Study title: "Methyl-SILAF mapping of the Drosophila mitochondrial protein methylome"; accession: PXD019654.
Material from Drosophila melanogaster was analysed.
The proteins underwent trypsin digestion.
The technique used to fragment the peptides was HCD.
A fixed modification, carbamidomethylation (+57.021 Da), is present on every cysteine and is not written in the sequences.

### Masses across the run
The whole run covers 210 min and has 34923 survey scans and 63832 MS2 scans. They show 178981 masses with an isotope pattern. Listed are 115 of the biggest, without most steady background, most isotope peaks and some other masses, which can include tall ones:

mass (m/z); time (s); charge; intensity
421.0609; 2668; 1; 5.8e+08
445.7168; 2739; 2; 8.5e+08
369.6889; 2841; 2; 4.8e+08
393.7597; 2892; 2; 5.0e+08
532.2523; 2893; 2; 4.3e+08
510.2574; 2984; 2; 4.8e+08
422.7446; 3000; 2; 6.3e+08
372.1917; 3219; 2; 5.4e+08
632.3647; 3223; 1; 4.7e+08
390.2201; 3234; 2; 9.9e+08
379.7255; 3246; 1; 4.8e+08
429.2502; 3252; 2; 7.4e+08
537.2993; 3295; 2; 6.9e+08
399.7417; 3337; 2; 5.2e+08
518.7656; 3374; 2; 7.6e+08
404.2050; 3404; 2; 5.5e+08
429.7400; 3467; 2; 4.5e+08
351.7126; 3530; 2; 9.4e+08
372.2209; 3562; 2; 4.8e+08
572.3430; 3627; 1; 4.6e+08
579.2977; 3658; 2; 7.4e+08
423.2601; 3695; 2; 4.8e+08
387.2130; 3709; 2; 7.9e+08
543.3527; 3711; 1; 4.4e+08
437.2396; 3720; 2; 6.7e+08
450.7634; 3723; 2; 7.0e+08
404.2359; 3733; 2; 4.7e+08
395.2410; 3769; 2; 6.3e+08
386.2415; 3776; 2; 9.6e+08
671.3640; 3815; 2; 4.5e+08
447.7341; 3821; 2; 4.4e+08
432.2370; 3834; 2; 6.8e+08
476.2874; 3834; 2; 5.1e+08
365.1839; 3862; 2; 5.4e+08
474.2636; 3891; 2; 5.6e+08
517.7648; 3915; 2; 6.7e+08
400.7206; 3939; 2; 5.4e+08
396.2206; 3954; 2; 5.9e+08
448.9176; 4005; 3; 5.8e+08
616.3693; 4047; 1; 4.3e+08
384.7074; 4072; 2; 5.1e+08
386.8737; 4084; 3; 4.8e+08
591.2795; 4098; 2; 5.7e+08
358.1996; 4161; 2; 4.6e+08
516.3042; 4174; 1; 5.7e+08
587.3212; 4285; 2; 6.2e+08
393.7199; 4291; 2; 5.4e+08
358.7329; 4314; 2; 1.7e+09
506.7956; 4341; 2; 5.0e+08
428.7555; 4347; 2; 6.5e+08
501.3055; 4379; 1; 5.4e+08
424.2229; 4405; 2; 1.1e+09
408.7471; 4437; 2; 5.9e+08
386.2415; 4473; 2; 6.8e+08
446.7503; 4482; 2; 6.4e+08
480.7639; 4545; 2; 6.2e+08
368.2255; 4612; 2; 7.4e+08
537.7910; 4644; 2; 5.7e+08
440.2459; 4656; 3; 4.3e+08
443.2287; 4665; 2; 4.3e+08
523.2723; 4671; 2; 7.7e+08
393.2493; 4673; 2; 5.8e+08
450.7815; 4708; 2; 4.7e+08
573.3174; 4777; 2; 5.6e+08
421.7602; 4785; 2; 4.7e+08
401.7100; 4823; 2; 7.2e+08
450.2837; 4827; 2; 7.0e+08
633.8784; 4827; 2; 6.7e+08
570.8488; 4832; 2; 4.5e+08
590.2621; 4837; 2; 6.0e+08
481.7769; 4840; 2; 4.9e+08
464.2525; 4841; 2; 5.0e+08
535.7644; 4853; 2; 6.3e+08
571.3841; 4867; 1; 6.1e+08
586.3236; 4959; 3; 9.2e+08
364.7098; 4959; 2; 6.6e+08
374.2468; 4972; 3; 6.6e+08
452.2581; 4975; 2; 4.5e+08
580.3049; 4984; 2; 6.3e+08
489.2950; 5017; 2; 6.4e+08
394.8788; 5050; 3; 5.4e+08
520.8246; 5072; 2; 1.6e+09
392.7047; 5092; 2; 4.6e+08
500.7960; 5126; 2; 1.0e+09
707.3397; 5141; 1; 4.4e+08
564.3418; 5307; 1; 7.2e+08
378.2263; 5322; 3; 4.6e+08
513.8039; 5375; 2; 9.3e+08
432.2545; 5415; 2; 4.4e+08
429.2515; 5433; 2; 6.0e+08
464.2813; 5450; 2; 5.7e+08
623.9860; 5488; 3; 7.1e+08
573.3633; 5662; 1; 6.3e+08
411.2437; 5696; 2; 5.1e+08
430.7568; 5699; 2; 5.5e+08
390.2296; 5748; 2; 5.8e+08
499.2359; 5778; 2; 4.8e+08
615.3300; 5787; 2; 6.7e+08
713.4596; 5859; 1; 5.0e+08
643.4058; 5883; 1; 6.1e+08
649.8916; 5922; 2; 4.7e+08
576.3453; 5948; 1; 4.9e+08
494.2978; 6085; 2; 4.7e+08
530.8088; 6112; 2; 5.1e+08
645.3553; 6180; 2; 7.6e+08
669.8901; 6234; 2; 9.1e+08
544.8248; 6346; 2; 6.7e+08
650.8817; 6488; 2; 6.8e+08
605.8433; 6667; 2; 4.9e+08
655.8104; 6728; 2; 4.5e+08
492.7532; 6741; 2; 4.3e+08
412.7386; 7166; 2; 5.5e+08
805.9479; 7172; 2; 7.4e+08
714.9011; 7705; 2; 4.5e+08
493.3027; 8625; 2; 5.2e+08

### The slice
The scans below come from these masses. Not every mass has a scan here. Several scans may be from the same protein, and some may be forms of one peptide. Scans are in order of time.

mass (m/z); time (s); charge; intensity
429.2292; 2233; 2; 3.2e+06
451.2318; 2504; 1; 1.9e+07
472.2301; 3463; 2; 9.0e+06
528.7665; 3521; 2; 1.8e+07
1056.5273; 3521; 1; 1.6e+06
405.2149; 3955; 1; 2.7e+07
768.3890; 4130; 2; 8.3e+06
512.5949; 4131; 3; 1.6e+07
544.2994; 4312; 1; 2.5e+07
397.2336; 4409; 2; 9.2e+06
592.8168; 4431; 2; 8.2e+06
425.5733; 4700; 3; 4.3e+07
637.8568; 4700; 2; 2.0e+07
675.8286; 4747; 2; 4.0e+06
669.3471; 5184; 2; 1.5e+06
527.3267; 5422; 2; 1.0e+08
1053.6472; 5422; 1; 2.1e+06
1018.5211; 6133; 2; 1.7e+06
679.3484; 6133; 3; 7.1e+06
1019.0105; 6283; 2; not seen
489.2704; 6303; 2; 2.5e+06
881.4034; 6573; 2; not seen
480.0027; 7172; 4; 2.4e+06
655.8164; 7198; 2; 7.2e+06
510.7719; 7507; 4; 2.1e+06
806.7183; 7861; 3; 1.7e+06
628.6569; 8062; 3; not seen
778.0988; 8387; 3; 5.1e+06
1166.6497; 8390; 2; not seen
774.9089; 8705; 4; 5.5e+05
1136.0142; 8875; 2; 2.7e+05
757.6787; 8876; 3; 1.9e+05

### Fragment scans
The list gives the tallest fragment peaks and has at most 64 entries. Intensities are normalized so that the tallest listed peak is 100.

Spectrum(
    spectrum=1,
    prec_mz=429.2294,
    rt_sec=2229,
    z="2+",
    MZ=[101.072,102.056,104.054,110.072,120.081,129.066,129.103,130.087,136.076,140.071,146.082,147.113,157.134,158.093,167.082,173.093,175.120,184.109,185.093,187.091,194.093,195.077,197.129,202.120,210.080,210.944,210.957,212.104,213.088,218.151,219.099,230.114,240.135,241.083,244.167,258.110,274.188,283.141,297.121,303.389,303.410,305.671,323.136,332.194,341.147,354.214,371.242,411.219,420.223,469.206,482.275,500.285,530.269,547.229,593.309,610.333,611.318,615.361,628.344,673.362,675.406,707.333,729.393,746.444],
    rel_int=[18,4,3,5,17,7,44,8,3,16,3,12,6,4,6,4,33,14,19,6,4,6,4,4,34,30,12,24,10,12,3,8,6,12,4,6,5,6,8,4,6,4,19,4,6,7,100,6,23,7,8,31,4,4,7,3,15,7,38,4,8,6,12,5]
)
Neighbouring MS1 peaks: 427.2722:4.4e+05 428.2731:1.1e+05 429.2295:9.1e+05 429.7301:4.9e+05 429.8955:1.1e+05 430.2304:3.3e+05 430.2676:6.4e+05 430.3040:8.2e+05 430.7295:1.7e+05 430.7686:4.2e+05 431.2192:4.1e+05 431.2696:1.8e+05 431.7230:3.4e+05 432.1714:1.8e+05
ID: QTQEPVR
Confidence in the match: near certain, 99%
Other possibilities: none
Fragment annotation:
- 101.072: a1
- 102.056: Imm-E
- 158.093: y1-NH3
- 175.120: y1
- 197.129: int. PV
- 202.120: a2
- 212.104: b2-H2O
- 213.088: b2-NH3
- 230.114: b2
- 258.110: int. QE
- 274.188: y2
- 305.671: y5-H2O++
- 341.147: b3-NH3
- 354.214: y3-NH3
- 371.242: y3
- 420.223: prec-H2O++
- 469.206: b4-H2O
- 482.275: y4-H2O
- 500.285: y4
- 610.333: y5-H2O
- 611.318: y5-NH3
- 628.344: y5
- 729.393: y6

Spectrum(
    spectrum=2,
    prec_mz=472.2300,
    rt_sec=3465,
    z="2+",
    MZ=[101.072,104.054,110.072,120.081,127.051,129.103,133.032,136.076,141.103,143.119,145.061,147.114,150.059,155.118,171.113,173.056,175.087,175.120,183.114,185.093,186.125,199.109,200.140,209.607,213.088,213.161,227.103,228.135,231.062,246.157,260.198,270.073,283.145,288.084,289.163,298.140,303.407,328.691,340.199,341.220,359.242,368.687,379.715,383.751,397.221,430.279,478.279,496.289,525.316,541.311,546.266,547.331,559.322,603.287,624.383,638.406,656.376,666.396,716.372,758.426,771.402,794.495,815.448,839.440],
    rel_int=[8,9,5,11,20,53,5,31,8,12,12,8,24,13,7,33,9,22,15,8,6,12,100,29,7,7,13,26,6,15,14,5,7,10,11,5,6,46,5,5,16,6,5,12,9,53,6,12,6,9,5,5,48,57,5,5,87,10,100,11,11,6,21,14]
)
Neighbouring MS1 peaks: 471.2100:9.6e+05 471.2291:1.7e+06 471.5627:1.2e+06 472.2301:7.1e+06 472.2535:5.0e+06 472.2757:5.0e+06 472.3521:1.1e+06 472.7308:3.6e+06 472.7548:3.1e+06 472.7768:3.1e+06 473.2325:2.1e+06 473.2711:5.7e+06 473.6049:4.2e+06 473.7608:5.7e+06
ID: GDDPEALAR
Confidence in the match: near certain, 99%
Other possibilities: none
Fragment annotation:
- 145.061: a2
- 173.056: b2
- 175.120: y1
- 246.157: y2
- 270.073: b3-H2O
- 288.084: b3
- 298.140: int. PEA
- 328.691: y6++
- 359.242: y3
- 430.279: y4
- 541.311: y5-H2O
- 559.322: y5
- 656.376: y6
- 771.402: y7

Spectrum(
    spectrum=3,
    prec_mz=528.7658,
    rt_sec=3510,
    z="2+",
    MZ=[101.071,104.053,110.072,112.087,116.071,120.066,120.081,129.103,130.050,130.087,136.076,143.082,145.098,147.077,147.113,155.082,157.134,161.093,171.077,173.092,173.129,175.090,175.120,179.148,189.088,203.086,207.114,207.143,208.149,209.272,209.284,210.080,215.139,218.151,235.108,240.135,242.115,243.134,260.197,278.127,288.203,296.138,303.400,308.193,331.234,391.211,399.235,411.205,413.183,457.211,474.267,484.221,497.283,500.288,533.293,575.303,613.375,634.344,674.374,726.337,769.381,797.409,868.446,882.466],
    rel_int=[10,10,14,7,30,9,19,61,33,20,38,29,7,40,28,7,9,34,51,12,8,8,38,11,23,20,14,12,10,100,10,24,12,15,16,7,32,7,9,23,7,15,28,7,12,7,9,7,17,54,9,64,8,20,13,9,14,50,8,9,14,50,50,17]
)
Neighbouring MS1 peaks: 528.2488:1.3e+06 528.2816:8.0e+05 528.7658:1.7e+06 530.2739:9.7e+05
ID: STAYTSDLAK
Confidence in the match: near certain, 99%
Other possibilities: none
Fragment annotation:
- 129.103: y1-H2O
- 130.087: y1-NH3
- 136.076: Imm-Y
- 147.113: y1
- 161.093: a2
- 171.077: b2-H2O
- 189.088: b2
- 218.151: y2
- 242.115: b3-H2O
- 331.234: y3
- 533.293: y5
- 634.344: y6
- 797.409: y7
- 868.446: y8

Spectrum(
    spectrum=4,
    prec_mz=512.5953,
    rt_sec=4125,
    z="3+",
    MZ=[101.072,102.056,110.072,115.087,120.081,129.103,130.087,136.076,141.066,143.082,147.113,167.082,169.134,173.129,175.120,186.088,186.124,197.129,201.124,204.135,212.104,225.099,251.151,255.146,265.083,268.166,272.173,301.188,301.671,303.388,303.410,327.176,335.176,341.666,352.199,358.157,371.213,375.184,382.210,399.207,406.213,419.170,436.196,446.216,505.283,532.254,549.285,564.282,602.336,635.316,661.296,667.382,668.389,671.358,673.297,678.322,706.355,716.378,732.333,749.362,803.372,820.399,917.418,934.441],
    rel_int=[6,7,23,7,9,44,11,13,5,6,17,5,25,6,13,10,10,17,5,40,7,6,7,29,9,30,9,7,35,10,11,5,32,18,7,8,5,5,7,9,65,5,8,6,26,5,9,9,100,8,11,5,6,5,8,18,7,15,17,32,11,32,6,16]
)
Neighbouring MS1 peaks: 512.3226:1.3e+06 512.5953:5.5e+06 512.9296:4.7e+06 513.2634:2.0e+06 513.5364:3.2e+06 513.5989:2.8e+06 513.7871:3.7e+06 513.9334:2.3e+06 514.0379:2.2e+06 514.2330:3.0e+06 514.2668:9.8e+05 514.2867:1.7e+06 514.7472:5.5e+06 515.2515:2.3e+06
ID: NPSHLEAANPVAMGK
Confidence in the match: near certain, 99%
Other possibilities: none
Fragment annotation:
- 102.056: Imm-E
- 110.072: Imm-H
- 115.087: int. AA-CO
- 129.103: y1-H2O
- 130.087: y1-NH3
- 143.082: int. AA
- 147.113: y1
- 169.134: int. PV-CO
- 186.088: int. AN
- 186.124: y2-H2O
- 197.129: int. PV
- 204.135: y2
- 212.104: b2
- 225.099: int. SH
- 251.151: int. HL
- 268.166: int. PVA
- 301.671: y6++
- 335.176: y3
- 375.184: b7++
- 382.210: int. ANPV
- 399.207: int. PVAM
- 406.213: y4
- 419.170: b4-NH3
- 436.196: b4
- 505.283: y5
- 532.254: b5-NH3
- 549.285: b5
- 564.282: int. PSHLE
- 602.336: y6
- 635.316: int. PSHLEA
- 661.296: b6-NH3
- 678.322: b6
- 716.378: y7
- 732.333: b7-NH3
- 749.362: b7
- 803.372: b8-NH3
- 820.399: b8
- 917.418: b9-NH3
- 934.441: b9

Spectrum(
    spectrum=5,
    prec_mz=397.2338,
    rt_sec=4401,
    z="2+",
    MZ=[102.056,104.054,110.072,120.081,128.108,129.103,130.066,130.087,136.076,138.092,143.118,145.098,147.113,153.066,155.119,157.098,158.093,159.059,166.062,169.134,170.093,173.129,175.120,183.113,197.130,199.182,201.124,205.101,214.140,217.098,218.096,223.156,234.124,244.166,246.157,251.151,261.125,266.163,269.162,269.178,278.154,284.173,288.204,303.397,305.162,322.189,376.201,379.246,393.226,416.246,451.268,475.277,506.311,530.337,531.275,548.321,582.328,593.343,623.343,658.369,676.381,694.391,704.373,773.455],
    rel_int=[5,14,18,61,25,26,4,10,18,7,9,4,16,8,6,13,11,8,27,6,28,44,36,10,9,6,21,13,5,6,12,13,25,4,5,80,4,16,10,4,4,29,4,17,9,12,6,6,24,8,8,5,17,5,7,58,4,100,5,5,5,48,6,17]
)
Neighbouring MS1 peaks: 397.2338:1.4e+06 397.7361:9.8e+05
ID: VTSLAFR
Confidence in the match: near certain, 99%
Other possibilities: none
Fragment annotation:
- 120.081: Imm-F
- 158.093: y1-NH3
- 173.129: a2
- 175.120: y1
- 183.113: b2-H2O
- 201.124: b2
- 305.162: y2-NH3
- 322.189: y2
- 376.201: y3-NH3
- 393.226: y3
- 506.311: y4
- 593.343: y5
- 676.381: y6-H2O
- 694.391: y6

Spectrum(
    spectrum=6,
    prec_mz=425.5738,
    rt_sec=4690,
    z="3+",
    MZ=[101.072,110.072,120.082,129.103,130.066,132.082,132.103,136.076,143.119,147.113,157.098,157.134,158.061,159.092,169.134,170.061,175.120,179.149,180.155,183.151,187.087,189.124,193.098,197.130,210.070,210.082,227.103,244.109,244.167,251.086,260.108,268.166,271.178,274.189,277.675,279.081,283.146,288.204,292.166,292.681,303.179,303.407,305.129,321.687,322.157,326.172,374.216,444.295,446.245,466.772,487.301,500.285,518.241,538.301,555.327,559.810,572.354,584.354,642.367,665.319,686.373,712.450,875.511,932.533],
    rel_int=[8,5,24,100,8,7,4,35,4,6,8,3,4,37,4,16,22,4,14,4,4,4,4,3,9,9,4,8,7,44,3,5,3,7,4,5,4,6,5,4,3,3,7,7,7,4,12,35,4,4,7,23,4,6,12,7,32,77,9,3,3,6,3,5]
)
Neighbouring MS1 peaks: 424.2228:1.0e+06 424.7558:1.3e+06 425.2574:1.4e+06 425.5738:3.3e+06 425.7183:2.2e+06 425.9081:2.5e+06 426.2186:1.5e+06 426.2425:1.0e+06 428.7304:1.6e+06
ID: GVWGYKPIAQR
Confidence in the match: near certain, 99%
Other possibilities: none
Fragment annotation:
- 101.072: Imm-Q
- 129.103: a2
- 136.076: Imm-Y
- 157.098: b2
- 159.092: Imm-W
- 175.120: y1
- 244.109: int. WG
- 292.166: int. YK
- 292.681: y5++
- 303.179: y2
- 374.216: y3
- 446.245: int. GYKP
- 466.772: y8++
- 487.301: y4
- 559.810: y9++
- 584.354: y5
- 712.450: y6
- 875.511: y7
- 932.533: y8

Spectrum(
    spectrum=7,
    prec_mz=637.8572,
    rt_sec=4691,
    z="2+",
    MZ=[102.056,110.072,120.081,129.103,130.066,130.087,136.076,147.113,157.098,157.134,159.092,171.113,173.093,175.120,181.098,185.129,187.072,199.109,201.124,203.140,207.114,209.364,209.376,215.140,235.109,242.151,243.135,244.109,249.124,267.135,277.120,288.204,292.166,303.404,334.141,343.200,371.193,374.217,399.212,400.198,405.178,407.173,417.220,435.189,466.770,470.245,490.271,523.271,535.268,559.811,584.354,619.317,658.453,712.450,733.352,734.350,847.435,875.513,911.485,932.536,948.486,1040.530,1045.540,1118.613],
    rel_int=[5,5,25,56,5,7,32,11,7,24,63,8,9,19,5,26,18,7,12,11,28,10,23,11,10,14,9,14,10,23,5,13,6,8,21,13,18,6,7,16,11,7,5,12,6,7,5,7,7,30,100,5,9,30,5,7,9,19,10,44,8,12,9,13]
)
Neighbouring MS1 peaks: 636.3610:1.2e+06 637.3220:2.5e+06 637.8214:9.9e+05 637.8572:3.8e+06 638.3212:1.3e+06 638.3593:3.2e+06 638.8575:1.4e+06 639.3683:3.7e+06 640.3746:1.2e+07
Same neutral mass as scan 6, at another charge and at about the same time. Recurring here: scan 6's y1, y3, y5, y6, y7, y8, y8++ and y9++.
ID: GVWGYKPIAQR
Confidence in the match: near certain, 99%
Other possibilities: none
Fragment annotation:
- 129.103: a2
- 136.076: Imm-Y
- 157.098: b2
- 157.134: int. IA-CO
- 159.092: Imm-W
- 175.120: y1
- 185.129: int. IA
- 244.109: int. WG
- 292.166: int. YK
- 374.217: y3
- 400.198: b4
- 407.173: int. WGY
- 466.770: y8++
- 535.268: int. WGYK
- 559.811: y9++
- 584.354: y5
- 712.450: y6
- 875.513: y7
- 932.536: y8
- 1118.613: y9

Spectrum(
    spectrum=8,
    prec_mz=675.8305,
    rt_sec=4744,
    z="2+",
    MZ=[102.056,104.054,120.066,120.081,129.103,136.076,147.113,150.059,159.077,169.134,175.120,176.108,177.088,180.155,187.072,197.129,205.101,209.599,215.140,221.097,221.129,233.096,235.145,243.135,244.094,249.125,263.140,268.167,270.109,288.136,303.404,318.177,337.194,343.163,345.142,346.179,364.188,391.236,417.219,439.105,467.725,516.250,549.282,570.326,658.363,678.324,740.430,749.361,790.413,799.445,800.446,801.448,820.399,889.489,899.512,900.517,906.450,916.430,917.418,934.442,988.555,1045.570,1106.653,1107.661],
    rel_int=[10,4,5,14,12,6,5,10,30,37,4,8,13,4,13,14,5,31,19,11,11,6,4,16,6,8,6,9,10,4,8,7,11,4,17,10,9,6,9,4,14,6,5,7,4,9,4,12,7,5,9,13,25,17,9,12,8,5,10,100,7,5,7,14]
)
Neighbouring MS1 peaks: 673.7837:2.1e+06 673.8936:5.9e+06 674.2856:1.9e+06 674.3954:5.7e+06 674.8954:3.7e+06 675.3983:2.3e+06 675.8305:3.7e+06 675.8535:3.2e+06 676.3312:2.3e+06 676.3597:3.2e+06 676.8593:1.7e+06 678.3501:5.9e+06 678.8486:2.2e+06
Compared with scan 4, this peptide measures about 185.12 Da lighter. Shared peaks include scan 4's b5, b6, b7, b8 and b9. Shifted by that mass: scan 4's y3 to 150.059 (y1 here), y4 to 221.097 (y2 here), y6 to 417.219 (y4 here).
ID: NPSHLEAANPVAM
Confidence in the match: near certain, 99%
Other possibilities: none
Fragment annotation:
- 102.056: Imm-E
- 104.054: Imm-M
- 150.059: y1
- 221.097: y2
- 268.167: int. PVA
- 417.219: y4
- 467.725: b9++
- 516.250: b10++
- 549.282: b5
- 678.324: b6
- 749.361: b7
- 820.399: b8
- 906.450: a9
- 916.430: b9-H2O
- 917.418: b9-NH3
- 934.442: b9

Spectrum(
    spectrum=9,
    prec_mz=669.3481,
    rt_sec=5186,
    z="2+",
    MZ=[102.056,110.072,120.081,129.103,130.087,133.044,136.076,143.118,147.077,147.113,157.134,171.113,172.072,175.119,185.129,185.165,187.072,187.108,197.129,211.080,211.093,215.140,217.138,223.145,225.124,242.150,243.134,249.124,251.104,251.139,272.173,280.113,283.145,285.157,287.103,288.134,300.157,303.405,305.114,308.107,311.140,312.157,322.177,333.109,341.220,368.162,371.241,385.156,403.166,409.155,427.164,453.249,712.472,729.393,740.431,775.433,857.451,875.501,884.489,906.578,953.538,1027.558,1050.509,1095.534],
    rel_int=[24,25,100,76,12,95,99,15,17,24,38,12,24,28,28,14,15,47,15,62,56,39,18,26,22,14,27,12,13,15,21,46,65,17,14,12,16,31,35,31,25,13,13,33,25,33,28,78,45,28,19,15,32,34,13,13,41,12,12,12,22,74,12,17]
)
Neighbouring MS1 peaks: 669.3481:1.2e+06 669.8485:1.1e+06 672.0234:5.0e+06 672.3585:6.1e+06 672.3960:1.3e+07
Against scan 1, this peptide measures about 480.24 Da heavier. Recurring here: that scan's y1, y3 and y6.
ID: FYGLQTQEPVR
Confidence in the match: near certain, 99%
Other possibilities: none
Fragment annotation:
- 102.056: Imm-E
- 120.081: Imm-F
- 136.076: Imm-Y
- 175.119: y1
- 283.145: a2
- 311.140: b2
- 368.162: b3
- 371.241: y3
- 729.393: y6
- 857.451: y7
- 1027.558: y9

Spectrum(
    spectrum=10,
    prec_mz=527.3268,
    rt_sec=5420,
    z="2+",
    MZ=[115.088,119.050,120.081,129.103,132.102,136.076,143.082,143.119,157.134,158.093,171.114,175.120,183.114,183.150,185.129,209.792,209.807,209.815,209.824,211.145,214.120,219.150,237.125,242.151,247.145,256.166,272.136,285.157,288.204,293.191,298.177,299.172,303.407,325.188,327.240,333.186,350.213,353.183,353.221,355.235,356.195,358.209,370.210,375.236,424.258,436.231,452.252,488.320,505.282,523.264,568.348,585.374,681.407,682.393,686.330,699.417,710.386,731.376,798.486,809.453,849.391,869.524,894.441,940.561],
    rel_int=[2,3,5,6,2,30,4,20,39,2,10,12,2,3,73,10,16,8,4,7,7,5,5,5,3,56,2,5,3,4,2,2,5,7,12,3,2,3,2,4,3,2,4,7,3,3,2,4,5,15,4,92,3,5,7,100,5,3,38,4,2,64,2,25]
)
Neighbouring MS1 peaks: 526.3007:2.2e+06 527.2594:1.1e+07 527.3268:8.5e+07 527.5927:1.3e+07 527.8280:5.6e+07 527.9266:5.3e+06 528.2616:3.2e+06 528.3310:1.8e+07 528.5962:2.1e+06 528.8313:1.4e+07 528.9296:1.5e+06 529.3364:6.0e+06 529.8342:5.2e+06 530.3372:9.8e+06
ID: LAAVNPISIR
Confidence in the match: near certain, 99%
Other possibilities: none
Fragment annotation:
- 115.088: int. AA-CO
- 143.082: int. AA
- 143.119: int. AV-CO
- 157.134: a2
- 158.093: y1-NH3
- 171.114: int. AV
- 175.120: y1
- 183.150: int. PI-CO
- 185.129: b2
- 211.145: int. PI
- 214.120: int. VN
- 242.151: int. AAV
- 256.166: b3
- 285.157: int. AVN
- 288.204: y2
- 293.191: y5++
- 298.177: int. PIS
- 325.188: int. NPI
- 327.240: a4
- 350.213: y6++
- 355.235: b4
- 356.195: int. AAVN
- 358.209: y3-NH3
- 375.236: y3
- 424.258: int. VNPI
- 452.252: b5-NH3
- 488.320: y4
- 568.348: y5-NH3
- 585.374: y5
- 681.407: y6-H2O
- 682.393: y6-NH3
- 699.417: y6
- 798.486: y7
- 869.524: y8
- 940.561: y9

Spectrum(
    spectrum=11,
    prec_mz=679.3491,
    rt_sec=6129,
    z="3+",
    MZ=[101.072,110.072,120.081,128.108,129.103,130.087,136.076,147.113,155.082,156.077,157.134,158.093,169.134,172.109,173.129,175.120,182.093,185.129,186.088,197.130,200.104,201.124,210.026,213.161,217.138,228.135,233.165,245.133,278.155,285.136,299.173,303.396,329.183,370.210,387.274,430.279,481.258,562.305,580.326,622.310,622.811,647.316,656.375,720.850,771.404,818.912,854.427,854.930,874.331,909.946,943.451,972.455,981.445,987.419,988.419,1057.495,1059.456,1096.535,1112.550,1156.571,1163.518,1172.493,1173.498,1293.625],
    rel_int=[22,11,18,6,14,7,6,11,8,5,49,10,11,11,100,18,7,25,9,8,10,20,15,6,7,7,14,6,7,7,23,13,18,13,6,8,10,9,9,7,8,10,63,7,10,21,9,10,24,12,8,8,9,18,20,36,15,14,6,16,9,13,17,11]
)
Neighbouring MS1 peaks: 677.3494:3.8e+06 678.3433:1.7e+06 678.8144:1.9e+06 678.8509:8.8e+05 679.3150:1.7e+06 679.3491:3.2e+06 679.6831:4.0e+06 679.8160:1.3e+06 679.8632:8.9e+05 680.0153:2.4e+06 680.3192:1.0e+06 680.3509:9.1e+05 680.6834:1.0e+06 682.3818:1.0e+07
Compared with scan 2, the neutral mass is about 1092.58 Da heavier. Recurring here: scan 2's y1, y4, y6 and y7.
ID: SIQAPVFHVNGDDPEALAR
Confidence in the match: near certain, 99%
Other possibilities: none
Fragment annotation:
- 101.072: Imm-Q
- 110.072: Imm-H
- 120.081: Imm-F
- 157.134: int. AL-CO
- 158.093: y1-NH3
- 169.134: int. PV-CO
- 172.109: int. QA-CO
- 173.129: a2
- 175.120: y1
- 185.129: int. AL
- 197.130: int. PV
- 200.104: int. QA
- 201.124: b2
- 285.136: int. FH
- 329.183: b3
- 430.279: y4
- 481.258: int. PVFH
- 580.326: int. PVFHV
- 647.316: y12++
- 656.375: y6
- 720.850: y13++
- 771.404: y7
- 818.912: y15++
- 854.427: y16++
- 854.930: y16++ 13C
- 909.946: y17-NH3++
- 943.451: y9
- 1057.495: y10
- 1156.571: y11
- 1293.625: y12

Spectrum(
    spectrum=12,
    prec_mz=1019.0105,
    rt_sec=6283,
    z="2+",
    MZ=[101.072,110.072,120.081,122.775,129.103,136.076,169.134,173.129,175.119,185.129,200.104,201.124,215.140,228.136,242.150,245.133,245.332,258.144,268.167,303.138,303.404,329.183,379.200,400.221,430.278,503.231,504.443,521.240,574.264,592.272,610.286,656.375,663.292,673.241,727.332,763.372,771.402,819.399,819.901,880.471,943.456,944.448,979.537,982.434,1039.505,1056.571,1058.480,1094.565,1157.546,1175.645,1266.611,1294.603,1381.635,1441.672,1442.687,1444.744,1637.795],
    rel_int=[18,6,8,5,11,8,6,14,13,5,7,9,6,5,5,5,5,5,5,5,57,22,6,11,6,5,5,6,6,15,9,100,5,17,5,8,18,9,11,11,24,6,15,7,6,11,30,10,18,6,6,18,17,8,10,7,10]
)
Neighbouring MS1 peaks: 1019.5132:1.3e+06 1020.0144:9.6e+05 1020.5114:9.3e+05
Compared with scan 11, the neutral mass is about 0.98 Da heavier. Recurring here: that scan's b2, b3, y1, y4, y6, y7 and y9. Moved by the same mass, divided by the ion's charge: scan 11's y10 to 1058.480, y11 to 1157.546, y12 to 1294.603, y15++ to 819.399.
ID: SIQAPVFHVN(+0.98)GDDPEALAR
Confidence in the match: near certain, 99%
Other possibilities: none
Fragment annotation:
- 101.072: Imm-Q
- 110.072: Imm-H
- 120.081: Imm-F
- 173.129: a2
- 175.119: y1
- 185.129: int. AL
- 200.104: int. QA
- 201.124: b2
- 242.150: int. IQ
- 268.167: int. APV
- 329.183: b3
- 400.221: b4
- 430.278: y4
- 656.375: y6
- 771.402: y7
- 819.399: y15++
- 819.901: y15++ 13C
- 880.471: b8
- 943.456: y9
- 979.537: b9
- 1058.480: y10
- 1094.565: b10
- 1157.546: y11
- 1266.611: b12
- 1294.603: y12
- 1381.635: b13
- 1441.672: y13
- 1442.687: y13 13C
- 1637.795: y15

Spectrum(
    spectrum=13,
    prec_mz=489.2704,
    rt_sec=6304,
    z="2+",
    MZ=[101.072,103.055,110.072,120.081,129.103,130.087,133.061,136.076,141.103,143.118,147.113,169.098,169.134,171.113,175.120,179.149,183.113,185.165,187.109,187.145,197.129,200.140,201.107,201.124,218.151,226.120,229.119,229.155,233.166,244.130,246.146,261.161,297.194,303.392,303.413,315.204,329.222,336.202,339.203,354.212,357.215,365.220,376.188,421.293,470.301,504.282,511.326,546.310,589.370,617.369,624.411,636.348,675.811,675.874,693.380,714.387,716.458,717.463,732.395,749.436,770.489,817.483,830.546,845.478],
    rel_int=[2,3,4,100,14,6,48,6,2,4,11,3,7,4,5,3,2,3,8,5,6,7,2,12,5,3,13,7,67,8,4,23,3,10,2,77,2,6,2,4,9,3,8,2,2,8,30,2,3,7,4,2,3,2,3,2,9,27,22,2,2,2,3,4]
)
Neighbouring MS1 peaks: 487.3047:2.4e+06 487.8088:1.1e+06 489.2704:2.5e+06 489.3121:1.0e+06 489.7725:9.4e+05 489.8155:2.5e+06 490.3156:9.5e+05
ID: KDIFIDLN
Confidence in the match: near certain, 99%
Other possibilities: none
Fragment annotation:
- 120.081: Imm-F
- 133.061: y1
- 226.120: b2-H2O
- 229.119: y2-NH3
- 244.130: b2
- 246.146: y2
- 329.222: a3
- 339.203: b3-H2O
- 357.215: b3
- 376.188: int. DIF
- 504.282: b4
- 589.370: a5
- 617.369: b5
- 714.387: b6-H2O
- 732.395: b6
- 817.483: a7
- 845.478: b7

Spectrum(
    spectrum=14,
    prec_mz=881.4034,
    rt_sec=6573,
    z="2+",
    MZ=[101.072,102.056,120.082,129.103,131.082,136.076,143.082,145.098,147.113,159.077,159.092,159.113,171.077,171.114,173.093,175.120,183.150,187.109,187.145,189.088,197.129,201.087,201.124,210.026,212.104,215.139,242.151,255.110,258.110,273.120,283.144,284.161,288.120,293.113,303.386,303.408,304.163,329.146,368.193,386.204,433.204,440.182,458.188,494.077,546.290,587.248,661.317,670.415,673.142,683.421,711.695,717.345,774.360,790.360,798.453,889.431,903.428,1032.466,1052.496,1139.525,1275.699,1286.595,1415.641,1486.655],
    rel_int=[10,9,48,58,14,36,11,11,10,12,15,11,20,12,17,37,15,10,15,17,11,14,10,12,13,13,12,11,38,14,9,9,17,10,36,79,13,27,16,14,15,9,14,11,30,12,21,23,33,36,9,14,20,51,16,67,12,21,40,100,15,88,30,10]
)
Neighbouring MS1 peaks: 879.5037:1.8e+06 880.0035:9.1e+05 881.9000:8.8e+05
ID: STSAEFSYVEDIEER
Confidence in the match: very likely, 90%
Other possibilities: none
Fragment annotation:
- 102.056: Imm-E
- 120.082: Imm-F
- 131.082: int. SA-CO
- 136.076: Imm-Y
- 159.077: int. SA
- 171.077: b2-H2O
- 173.093: int. AE-CO
- 175.120: y1
- 189.088: b2
- 201.087: int. AE
- 258.110: b3-H2O
- 288.120: int. SAE
- 304.163: y2
- 329.146: b4-H2O
- 433.204: y3
- 458.188: b5-H2O
- 546.290: y4
- 661.317: y5
- 790.360: y6
- 889.431: y7
- 1052.496: y8
- 1139.525: y9
- 1286.595: y10
- 1415.641: y11

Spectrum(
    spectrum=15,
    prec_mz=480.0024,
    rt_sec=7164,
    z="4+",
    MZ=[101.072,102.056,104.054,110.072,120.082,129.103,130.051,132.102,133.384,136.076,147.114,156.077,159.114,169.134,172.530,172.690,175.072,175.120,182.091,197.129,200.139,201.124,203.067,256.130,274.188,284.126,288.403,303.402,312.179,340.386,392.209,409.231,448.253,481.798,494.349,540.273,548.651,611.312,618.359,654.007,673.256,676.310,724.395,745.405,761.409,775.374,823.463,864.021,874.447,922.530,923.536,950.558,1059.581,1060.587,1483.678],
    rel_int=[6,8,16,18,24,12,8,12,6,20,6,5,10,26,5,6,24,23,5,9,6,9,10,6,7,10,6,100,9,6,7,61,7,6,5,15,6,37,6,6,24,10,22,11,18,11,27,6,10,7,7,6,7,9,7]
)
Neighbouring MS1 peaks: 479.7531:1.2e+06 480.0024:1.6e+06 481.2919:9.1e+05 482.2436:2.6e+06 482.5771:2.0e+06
ID: DSVQANIEHVVLAMPHR picked at isotope +1
Confidence in the match: very likely, 95%
Other possibilities: none
Fragment annotation:
- 101.072: Imm-Q
- 102.056: Imm-E
- 104.054: Imm-M
- 110.072: Imm-H
- 175.072: a2
- 175.120: y1
- 203.067: b2
- 284.126: b3-H2O
- 312.179: y2
- 392.209: y3-NH3
- 409.231: y3
- 540.273: y4
- 611.312: y5
- 724.395: y6
- 823.463: y7
- 922.530: y8
- 923.536: y8 13C

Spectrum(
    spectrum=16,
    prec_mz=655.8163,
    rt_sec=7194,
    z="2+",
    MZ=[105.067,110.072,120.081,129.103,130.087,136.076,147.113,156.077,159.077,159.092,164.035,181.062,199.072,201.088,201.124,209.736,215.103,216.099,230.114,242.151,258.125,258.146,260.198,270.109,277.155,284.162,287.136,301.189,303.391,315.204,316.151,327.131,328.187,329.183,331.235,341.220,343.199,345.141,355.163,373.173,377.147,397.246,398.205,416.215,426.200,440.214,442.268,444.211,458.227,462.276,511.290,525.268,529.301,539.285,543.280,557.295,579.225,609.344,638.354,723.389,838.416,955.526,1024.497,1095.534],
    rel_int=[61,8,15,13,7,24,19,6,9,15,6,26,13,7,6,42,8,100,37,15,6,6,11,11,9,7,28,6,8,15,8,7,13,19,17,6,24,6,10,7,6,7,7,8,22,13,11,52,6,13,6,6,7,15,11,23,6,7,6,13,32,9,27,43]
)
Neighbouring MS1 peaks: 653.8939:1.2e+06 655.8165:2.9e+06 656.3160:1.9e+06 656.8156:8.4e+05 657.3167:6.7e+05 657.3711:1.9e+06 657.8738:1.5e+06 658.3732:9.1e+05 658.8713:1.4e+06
ID: SQAWDNFMALK
Confidence in the match: near certain, 99%
Other possibilities: none
Fragment annotation:
- 120.081: Imm-F
- 129.103: y1-H2O
- 130.087: y1-NH3
- 147.113: y1
- 159.092: Imm-W
- 199.072: b2-NH3
- 216.099: b2
- 260.198: y2
- 270.109: b3-NH3
- 287.136: b3
- 331.235: y3
- 377.147: int. DNF
- 462.276: y4
- 609.344: y5
- 723.389: y6
- 838.416: y7
- 1024.497: y8
- 1095.534: y9

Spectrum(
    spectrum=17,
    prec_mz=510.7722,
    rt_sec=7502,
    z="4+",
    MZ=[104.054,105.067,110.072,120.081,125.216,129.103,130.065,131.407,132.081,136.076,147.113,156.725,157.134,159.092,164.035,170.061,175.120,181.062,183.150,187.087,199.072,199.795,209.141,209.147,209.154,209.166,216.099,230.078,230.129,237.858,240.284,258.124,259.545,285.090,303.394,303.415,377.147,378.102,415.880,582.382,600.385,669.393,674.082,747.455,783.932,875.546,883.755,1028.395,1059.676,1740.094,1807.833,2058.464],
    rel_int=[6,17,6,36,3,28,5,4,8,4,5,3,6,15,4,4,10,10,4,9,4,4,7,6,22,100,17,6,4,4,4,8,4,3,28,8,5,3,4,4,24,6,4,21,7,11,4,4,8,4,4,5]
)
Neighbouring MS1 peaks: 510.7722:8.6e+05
ID: SQAWDNFMALKFPTVKR picked at isotope +1
Confidence in the match: near certain, 99%
Other possibilities: none
Fragment annotation:
- 104.054: Imm-M
- 120.081: Imm-F
- 159.092: Imm-W
- 175.120: y1
- 199.072: b2-NH3
- 216.099: b2
- 377.147: int. DNF
- 582.382: y5-H2O
- 600.385: y5
- 669.393: y11++
- 747.455: y6
- 783.932: y13++
- 875.546: y7
- 1059.676: y9

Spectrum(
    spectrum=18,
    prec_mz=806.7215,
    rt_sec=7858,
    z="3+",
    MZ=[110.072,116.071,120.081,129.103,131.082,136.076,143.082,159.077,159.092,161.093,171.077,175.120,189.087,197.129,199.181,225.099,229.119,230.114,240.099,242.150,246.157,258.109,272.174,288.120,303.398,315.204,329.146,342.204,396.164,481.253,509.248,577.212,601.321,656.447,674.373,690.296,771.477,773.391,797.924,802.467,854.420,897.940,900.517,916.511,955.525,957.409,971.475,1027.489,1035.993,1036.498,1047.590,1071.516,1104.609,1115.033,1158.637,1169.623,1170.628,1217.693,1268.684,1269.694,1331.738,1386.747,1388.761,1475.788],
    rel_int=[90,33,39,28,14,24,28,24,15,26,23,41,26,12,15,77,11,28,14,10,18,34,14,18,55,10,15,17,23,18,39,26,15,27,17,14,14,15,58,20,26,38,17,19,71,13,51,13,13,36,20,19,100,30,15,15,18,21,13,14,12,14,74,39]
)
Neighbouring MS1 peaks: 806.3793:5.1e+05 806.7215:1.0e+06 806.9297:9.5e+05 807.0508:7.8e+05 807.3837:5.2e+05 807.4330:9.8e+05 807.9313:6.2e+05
ID: STSAEFSYVEDIEEREWLAR picked at isotope +1
Confidence in the match: near certain, 99%
Other possibilities: none
Fragment annotation:
- 120.081: Imm-F
- 136.076: Imm-Y
- 159.092: Imm-W
- 161.093: a2
- 171.077: b2-H2O
- 175.120: y1
- 189.087: b2
- 246.157: y2
- 258.109: b3-H2O
- 288.120: int. SAE
- 329.146: b4-H2O
- 601.321: y9++
- 854.420: y13++
- 897.940: y14++
- 971.475: y15++
- 1027.489: y16-NH3++
- 1035.993: y16++
- 1036.498: y16++ 13C
- 1071.516: y17++
- 1115.033: y18++

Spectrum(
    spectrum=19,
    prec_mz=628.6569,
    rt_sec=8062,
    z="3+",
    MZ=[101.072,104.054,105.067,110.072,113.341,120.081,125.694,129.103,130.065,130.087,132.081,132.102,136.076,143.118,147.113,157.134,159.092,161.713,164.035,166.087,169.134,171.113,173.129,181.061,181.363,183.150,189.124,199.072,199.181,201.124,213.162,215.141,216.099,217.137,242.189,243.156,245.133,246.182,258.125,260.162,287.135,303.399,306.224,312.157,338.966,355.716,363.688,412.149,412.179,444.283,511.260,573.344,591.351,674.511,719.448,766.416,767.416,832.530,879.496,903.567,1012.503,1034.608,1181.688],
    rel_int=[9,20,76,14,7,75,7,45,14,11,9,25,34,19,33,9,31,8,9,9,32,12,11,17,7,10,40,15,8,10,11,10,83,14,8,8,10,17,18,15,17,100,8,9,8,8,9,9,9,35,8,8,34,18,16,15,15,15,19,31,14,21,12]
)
ID: SQAWDNFMALKFPTVK picked at isotope +1
Confidence in the match: very likely, 90%
Other possibilities: SQAWDN(+0.98)FMALKFPTVK [long shot, 10%]
Deamidation and a 13C precursor both add about 1 Da.
Fragment annotation, taking the likeliest candidate:
- 101.072: Imm-Q
- 104.054: Imm-M
- 120.081: Imm-F
- 129.103: y1-H2O
- 130.087: y1-NH3
- 147.113: y1
- 159.092: Imm-W
- 199.072: b2-NH3
- 216.099: b2
- 246.182: y2
- 287.135: b3
- 444.283: y4
- 573.344: y5-H2O
- 591.351: y5
- 719.448: y6
- 832.530: y7
- 903.567: y8
- 1034.608: y9
- 1181.688: y10

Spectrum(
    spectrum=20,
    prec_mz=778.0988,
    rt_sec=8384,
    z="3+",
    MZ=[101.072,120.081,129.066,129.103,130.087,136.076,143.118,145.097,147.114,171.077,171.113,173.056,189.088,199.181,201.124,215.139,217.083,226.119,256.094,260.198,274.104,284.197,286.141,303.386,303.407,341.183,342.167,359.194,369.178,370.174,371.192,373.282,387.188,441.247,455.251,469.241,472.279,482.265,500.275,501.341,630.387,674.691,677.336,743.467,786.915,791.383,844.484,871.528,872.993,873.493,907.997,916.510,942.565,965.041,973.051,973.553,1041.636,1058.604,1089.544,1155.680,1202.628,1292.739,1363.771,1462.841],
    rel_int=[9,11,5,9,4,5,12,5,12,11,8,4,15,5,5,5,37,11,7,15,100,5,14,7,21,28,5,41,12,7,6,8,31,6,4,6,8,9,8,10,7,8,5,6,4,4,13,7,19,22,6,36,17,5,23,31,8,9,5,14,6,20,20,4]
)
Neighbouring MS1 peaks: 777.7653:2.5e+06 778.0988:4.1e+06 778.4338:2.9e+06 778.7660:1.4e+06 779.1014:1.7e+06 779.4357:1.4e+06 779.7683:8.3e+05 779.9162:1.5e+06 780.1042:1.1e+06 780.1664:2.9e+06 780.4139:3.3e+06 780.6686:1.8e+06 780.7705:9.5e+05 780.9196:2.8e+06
ID: TDGLLSGPQVAHNVAQLEQLLK picked at isotope +1
Confidence in the match: near certain, 99%
Other possibilities: none
Fragment annotation:
- 101.072: Imm-Q
- 129.103: y1-H2O
- 130.087: y1-NH3
- 143.118: int. GL-CO
- 147.114: y1
- 171.113: int. GL
- 173.056: int. DG
- 189.088: a2
- 201.124: int. LS
- 217.083: b2
- 226.119: int. PQ
- 256.094: b3-H2O
- 260.198: y2
- 274.104: b3
- 284.197: int. GLL
- 286.141: int. DGL
- 359.194: a4
- 369.178: b4-H2O
- 370.174: int. SGPQ
- 371.192: int. QLE
- 373.282: y3
- 387.188: b4
- 472.279: a5
- 482.265: b5-H2O
- 500.275: b5
- 501.341: y4
- 630.387: y5
- 743.467: y6
- 844.484: y15++
- 871.528: y7
- 872.993: y16++
- 873.493: y16++ 13C
- 907.997: y17-NH3++
- 916.510: y17++
- 942.565: y8
- 973.051: y18++
- 973.553: y18++ 13C
- 1041.636: y9
- 1155.680: y10
- 1292.739: y11
- 1363.771: y12
- 1462.841: y13

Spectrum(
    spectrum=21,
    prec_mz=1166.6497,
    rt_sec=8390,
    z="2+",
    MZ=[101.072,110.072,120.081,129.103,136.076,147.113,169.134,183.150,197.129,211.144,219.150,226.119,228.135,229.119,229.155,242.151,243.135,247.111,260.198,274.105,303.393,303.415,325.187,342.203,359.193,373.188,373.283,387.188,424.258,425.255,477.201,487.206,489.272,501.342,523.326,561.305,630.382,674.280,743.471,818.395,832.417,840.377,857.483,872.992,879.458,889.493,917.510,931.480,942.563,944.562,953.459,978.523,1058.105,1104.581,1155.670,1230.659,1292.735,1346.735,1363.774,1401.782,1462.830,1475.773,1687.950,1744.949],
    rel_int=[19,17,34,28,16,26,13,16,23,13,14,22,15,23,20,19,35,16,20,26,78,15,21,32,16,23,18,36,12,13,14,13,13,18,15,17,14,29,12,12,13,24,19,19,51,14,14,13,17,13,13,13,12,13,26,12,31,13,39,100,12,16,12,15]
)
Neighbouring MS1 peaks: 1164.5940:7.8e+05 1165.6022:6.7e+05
ID: TDGLLSGPQVAHNVAQLEQLLK picked at isotope +1
Confidence in the match: near certain, 99%
Other possibilities: none
Fragment annotation:
- 101.072: Imm-Q
- 110.072: Imm-H
- 129.103: y1-H2O
- 147.113: y1
- 260.198: y2
- 274.105: b3
- 325.187: int. PQV
- 359.193: a4
- 373.283: y3
- 387.188: b4
- 501.342: y4
- 630.382: y5
- 743.471: y6
- 872.992: y16++
- 942.563: y8
- 1058.105: y20++
- 1155.670: y10
- 1292.735: y11
- 1346.735: y12-NH3
- 1363.774: y12
- 1462.830: y13
- 1687.950: y15
- 1744.949: y16

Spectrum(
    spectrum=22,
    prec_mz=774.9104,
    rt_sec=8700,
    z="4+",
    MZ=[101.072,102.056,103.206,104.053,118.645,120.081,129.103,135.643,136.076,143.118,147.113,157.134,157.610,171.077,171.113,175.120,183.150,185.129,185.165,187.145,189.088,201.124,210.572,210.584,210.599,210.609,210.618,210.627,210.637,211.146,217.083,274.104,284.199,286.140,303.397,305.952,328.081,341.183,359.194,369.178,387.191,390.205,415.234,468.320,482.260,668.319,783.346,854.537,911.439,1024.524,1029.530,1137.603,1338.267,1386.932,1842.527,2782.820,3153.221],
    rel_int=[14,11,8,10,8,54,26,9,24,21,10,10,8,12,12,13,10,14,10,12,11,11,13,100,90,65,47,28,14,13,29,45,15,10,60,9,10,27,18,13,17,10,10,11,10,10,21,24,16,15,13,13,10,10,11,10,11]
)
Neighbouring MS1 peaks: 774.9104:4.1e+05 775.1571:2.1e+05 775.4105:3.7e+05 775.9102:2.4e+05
ID: TDGLLSGPQVAHNVAQLEQLLKDIYCGR picked at isotope +1
Confidence in the match: likely, 75%
Other possibilities: TDGLLSGPQVAHN(+0.98)VAQLEQLLKDIYCGR [long shot, 10%]
Deamidation and a 13C precursor both add about 1 Da.
Fragment annotation, taking the likeliest candidate:
- 101.072: Imm-Q
- 102.056: Imm-E
- 136.076: Imm-Y
- 175.120: y1
- 189.088: a2
- 217.083: b2
- 274.104: b3
- 284.199: int. GLL
- 286.140: int. DGL
- 359.194: a4
- 369.178: b4-H2O
- 387.191: b4
- 482.260: b5-H2O
- 668.319: y5
- 783.346: y6
- 911.439: y7
- 1024.524: y8
- 1137.603: y9

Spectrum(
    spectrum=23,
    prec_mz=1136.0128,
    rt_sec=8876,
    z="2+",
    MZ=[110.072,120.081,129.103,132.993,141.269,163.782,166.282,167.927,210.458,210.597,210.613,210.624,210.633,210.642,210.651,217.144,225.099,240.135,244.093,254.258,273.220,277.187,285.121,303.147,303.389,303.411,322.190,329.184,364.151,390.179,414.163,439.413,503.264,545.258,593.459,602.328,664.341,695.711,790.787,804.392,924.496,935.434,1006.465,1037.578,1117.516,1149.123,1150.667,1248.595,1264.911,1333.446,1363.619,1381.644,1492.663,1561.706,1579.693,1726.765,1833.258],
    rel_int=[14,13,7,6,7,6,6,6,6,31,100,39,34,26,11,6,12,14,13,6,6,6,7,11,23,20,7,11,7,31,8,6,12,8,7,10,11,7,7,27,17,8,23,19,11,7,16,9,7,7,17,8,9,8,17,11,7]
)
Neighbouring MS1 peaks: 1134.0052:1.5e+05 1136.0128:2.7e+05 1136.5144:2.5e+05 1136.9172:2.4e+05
ID: LSGASEFSEDIEAMSDVISHF
Confidence in the match: near certain, 99%
Other possibilities: none
Fragment annotation:
- 110.072: Imm-H
- 120.081: Imm-F
- 240.135: b3-H2O
- 303.147: y2
- 329.184: b4
- 364.151: int. SEF
- 390.179: y3
- 503.264: y4
- 545.258: b6
- 602.328: y5
- 804.392: y7
- 935.434: y8
- 1006.465: y9
- 1117.516: y10-H2O
- 1248.595: y11
- 1363.619: y12
- 1492.663: y13
- 1561.706: y14-H2O
- 1579.693: y14
- 1726.765: y15

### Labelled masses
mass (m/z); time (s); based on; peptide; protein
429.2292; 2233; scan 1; QTQEPVR; Oadh
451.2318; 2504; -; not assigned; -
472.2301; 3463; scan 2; GDDPEALAR; Oadh
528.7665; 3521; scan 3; STAYTSDLAK; Oadh
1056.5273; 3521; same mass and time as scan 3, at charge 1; STAYTSDLAK; Oadh
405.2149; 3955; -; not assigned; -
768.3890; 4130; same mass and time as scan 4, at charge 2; NPSHLEAANPVAMGK; Oadh
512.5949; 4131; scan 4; NPSHLEAANPVAMGK; Oadh
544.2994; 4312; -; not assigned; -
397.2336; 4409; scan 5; VTSLAFR; Oadh
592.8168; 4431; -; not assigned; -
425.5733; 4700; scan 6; GVWGYKPIAQR; Oadh
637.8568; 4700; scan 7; GVWGYKPIAQR; Oadh
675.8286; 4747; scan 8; NPSHLEAANPVAM; Oadh
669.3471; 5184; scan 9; FYGLQTQEPVR; Oadh
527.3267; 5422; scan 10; LAAVNPISIR; Oadh
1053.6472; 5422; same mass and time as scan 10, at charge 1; LAAVNPISIR; Oadh
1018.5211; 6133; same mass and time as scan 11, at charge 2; SIQAPVFHVNGDDPEALAR; Oadh
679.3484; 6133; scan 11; SIQAPVFHVNGDDPEALAR; Oadh
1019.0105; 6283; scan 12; SIQAPVFHVN(+0.98)GDDPEALAR; Oadh
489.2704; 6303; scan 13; KDIFIDLN; Oadh
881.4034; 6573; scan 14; STSAEFSYVEDIEER; Oadh
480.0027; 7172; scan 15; DSVQANIEHVVLAMPHR picked at isotope +1; Oadh
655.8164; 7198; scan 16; SQAWDNFMALK; Oadh
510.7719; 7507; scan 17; SQAWDNFMALKFPTVKR picked at isotope +1; Oadh
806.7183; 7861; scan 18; STSAEFSYVEDIEEREWLAR picked at isotope +1; Oadh
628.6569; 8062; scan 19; SQAWDNFMALKFPTVK picked at isotope +1; Oadh
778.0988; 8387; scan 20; TDGLLSGPQVAHNVAQLEQLLK picked at isotope +1; Oadh
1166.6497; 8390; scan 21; TDGLLSGPQVAHNVAQLEQLLK picked at isotope +1; Oadh
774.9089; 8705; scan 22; TDGLLSGPQVAHNVAQLEQLLKDIYCGR picked at isotope +1 (uncertain); Oadh
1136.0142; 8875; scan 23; LSGASEFSEDIEAMSDVISHF; Oadh
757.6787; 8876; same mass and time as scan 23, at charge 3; LSGASEFSEDIEAMSDVISHF; Oadh

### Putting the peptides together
- Scans 1, 2, 3, 4, 5, 6, 7, 8, 9, 10, 11, 12, 13, 14, 15, 16, 17, 18, 19, 20, 21, 22 and 23: 20 peptides of Probable 2-oxoadipate dehydrogenase complex component E1 homolog (Oadh, Q9VA02). These scans cover residues 28-38, 70-79, 92-150, 175-191, 210-226, 247-267, 287-301, 379-414 and 421-428 of its 919 residues.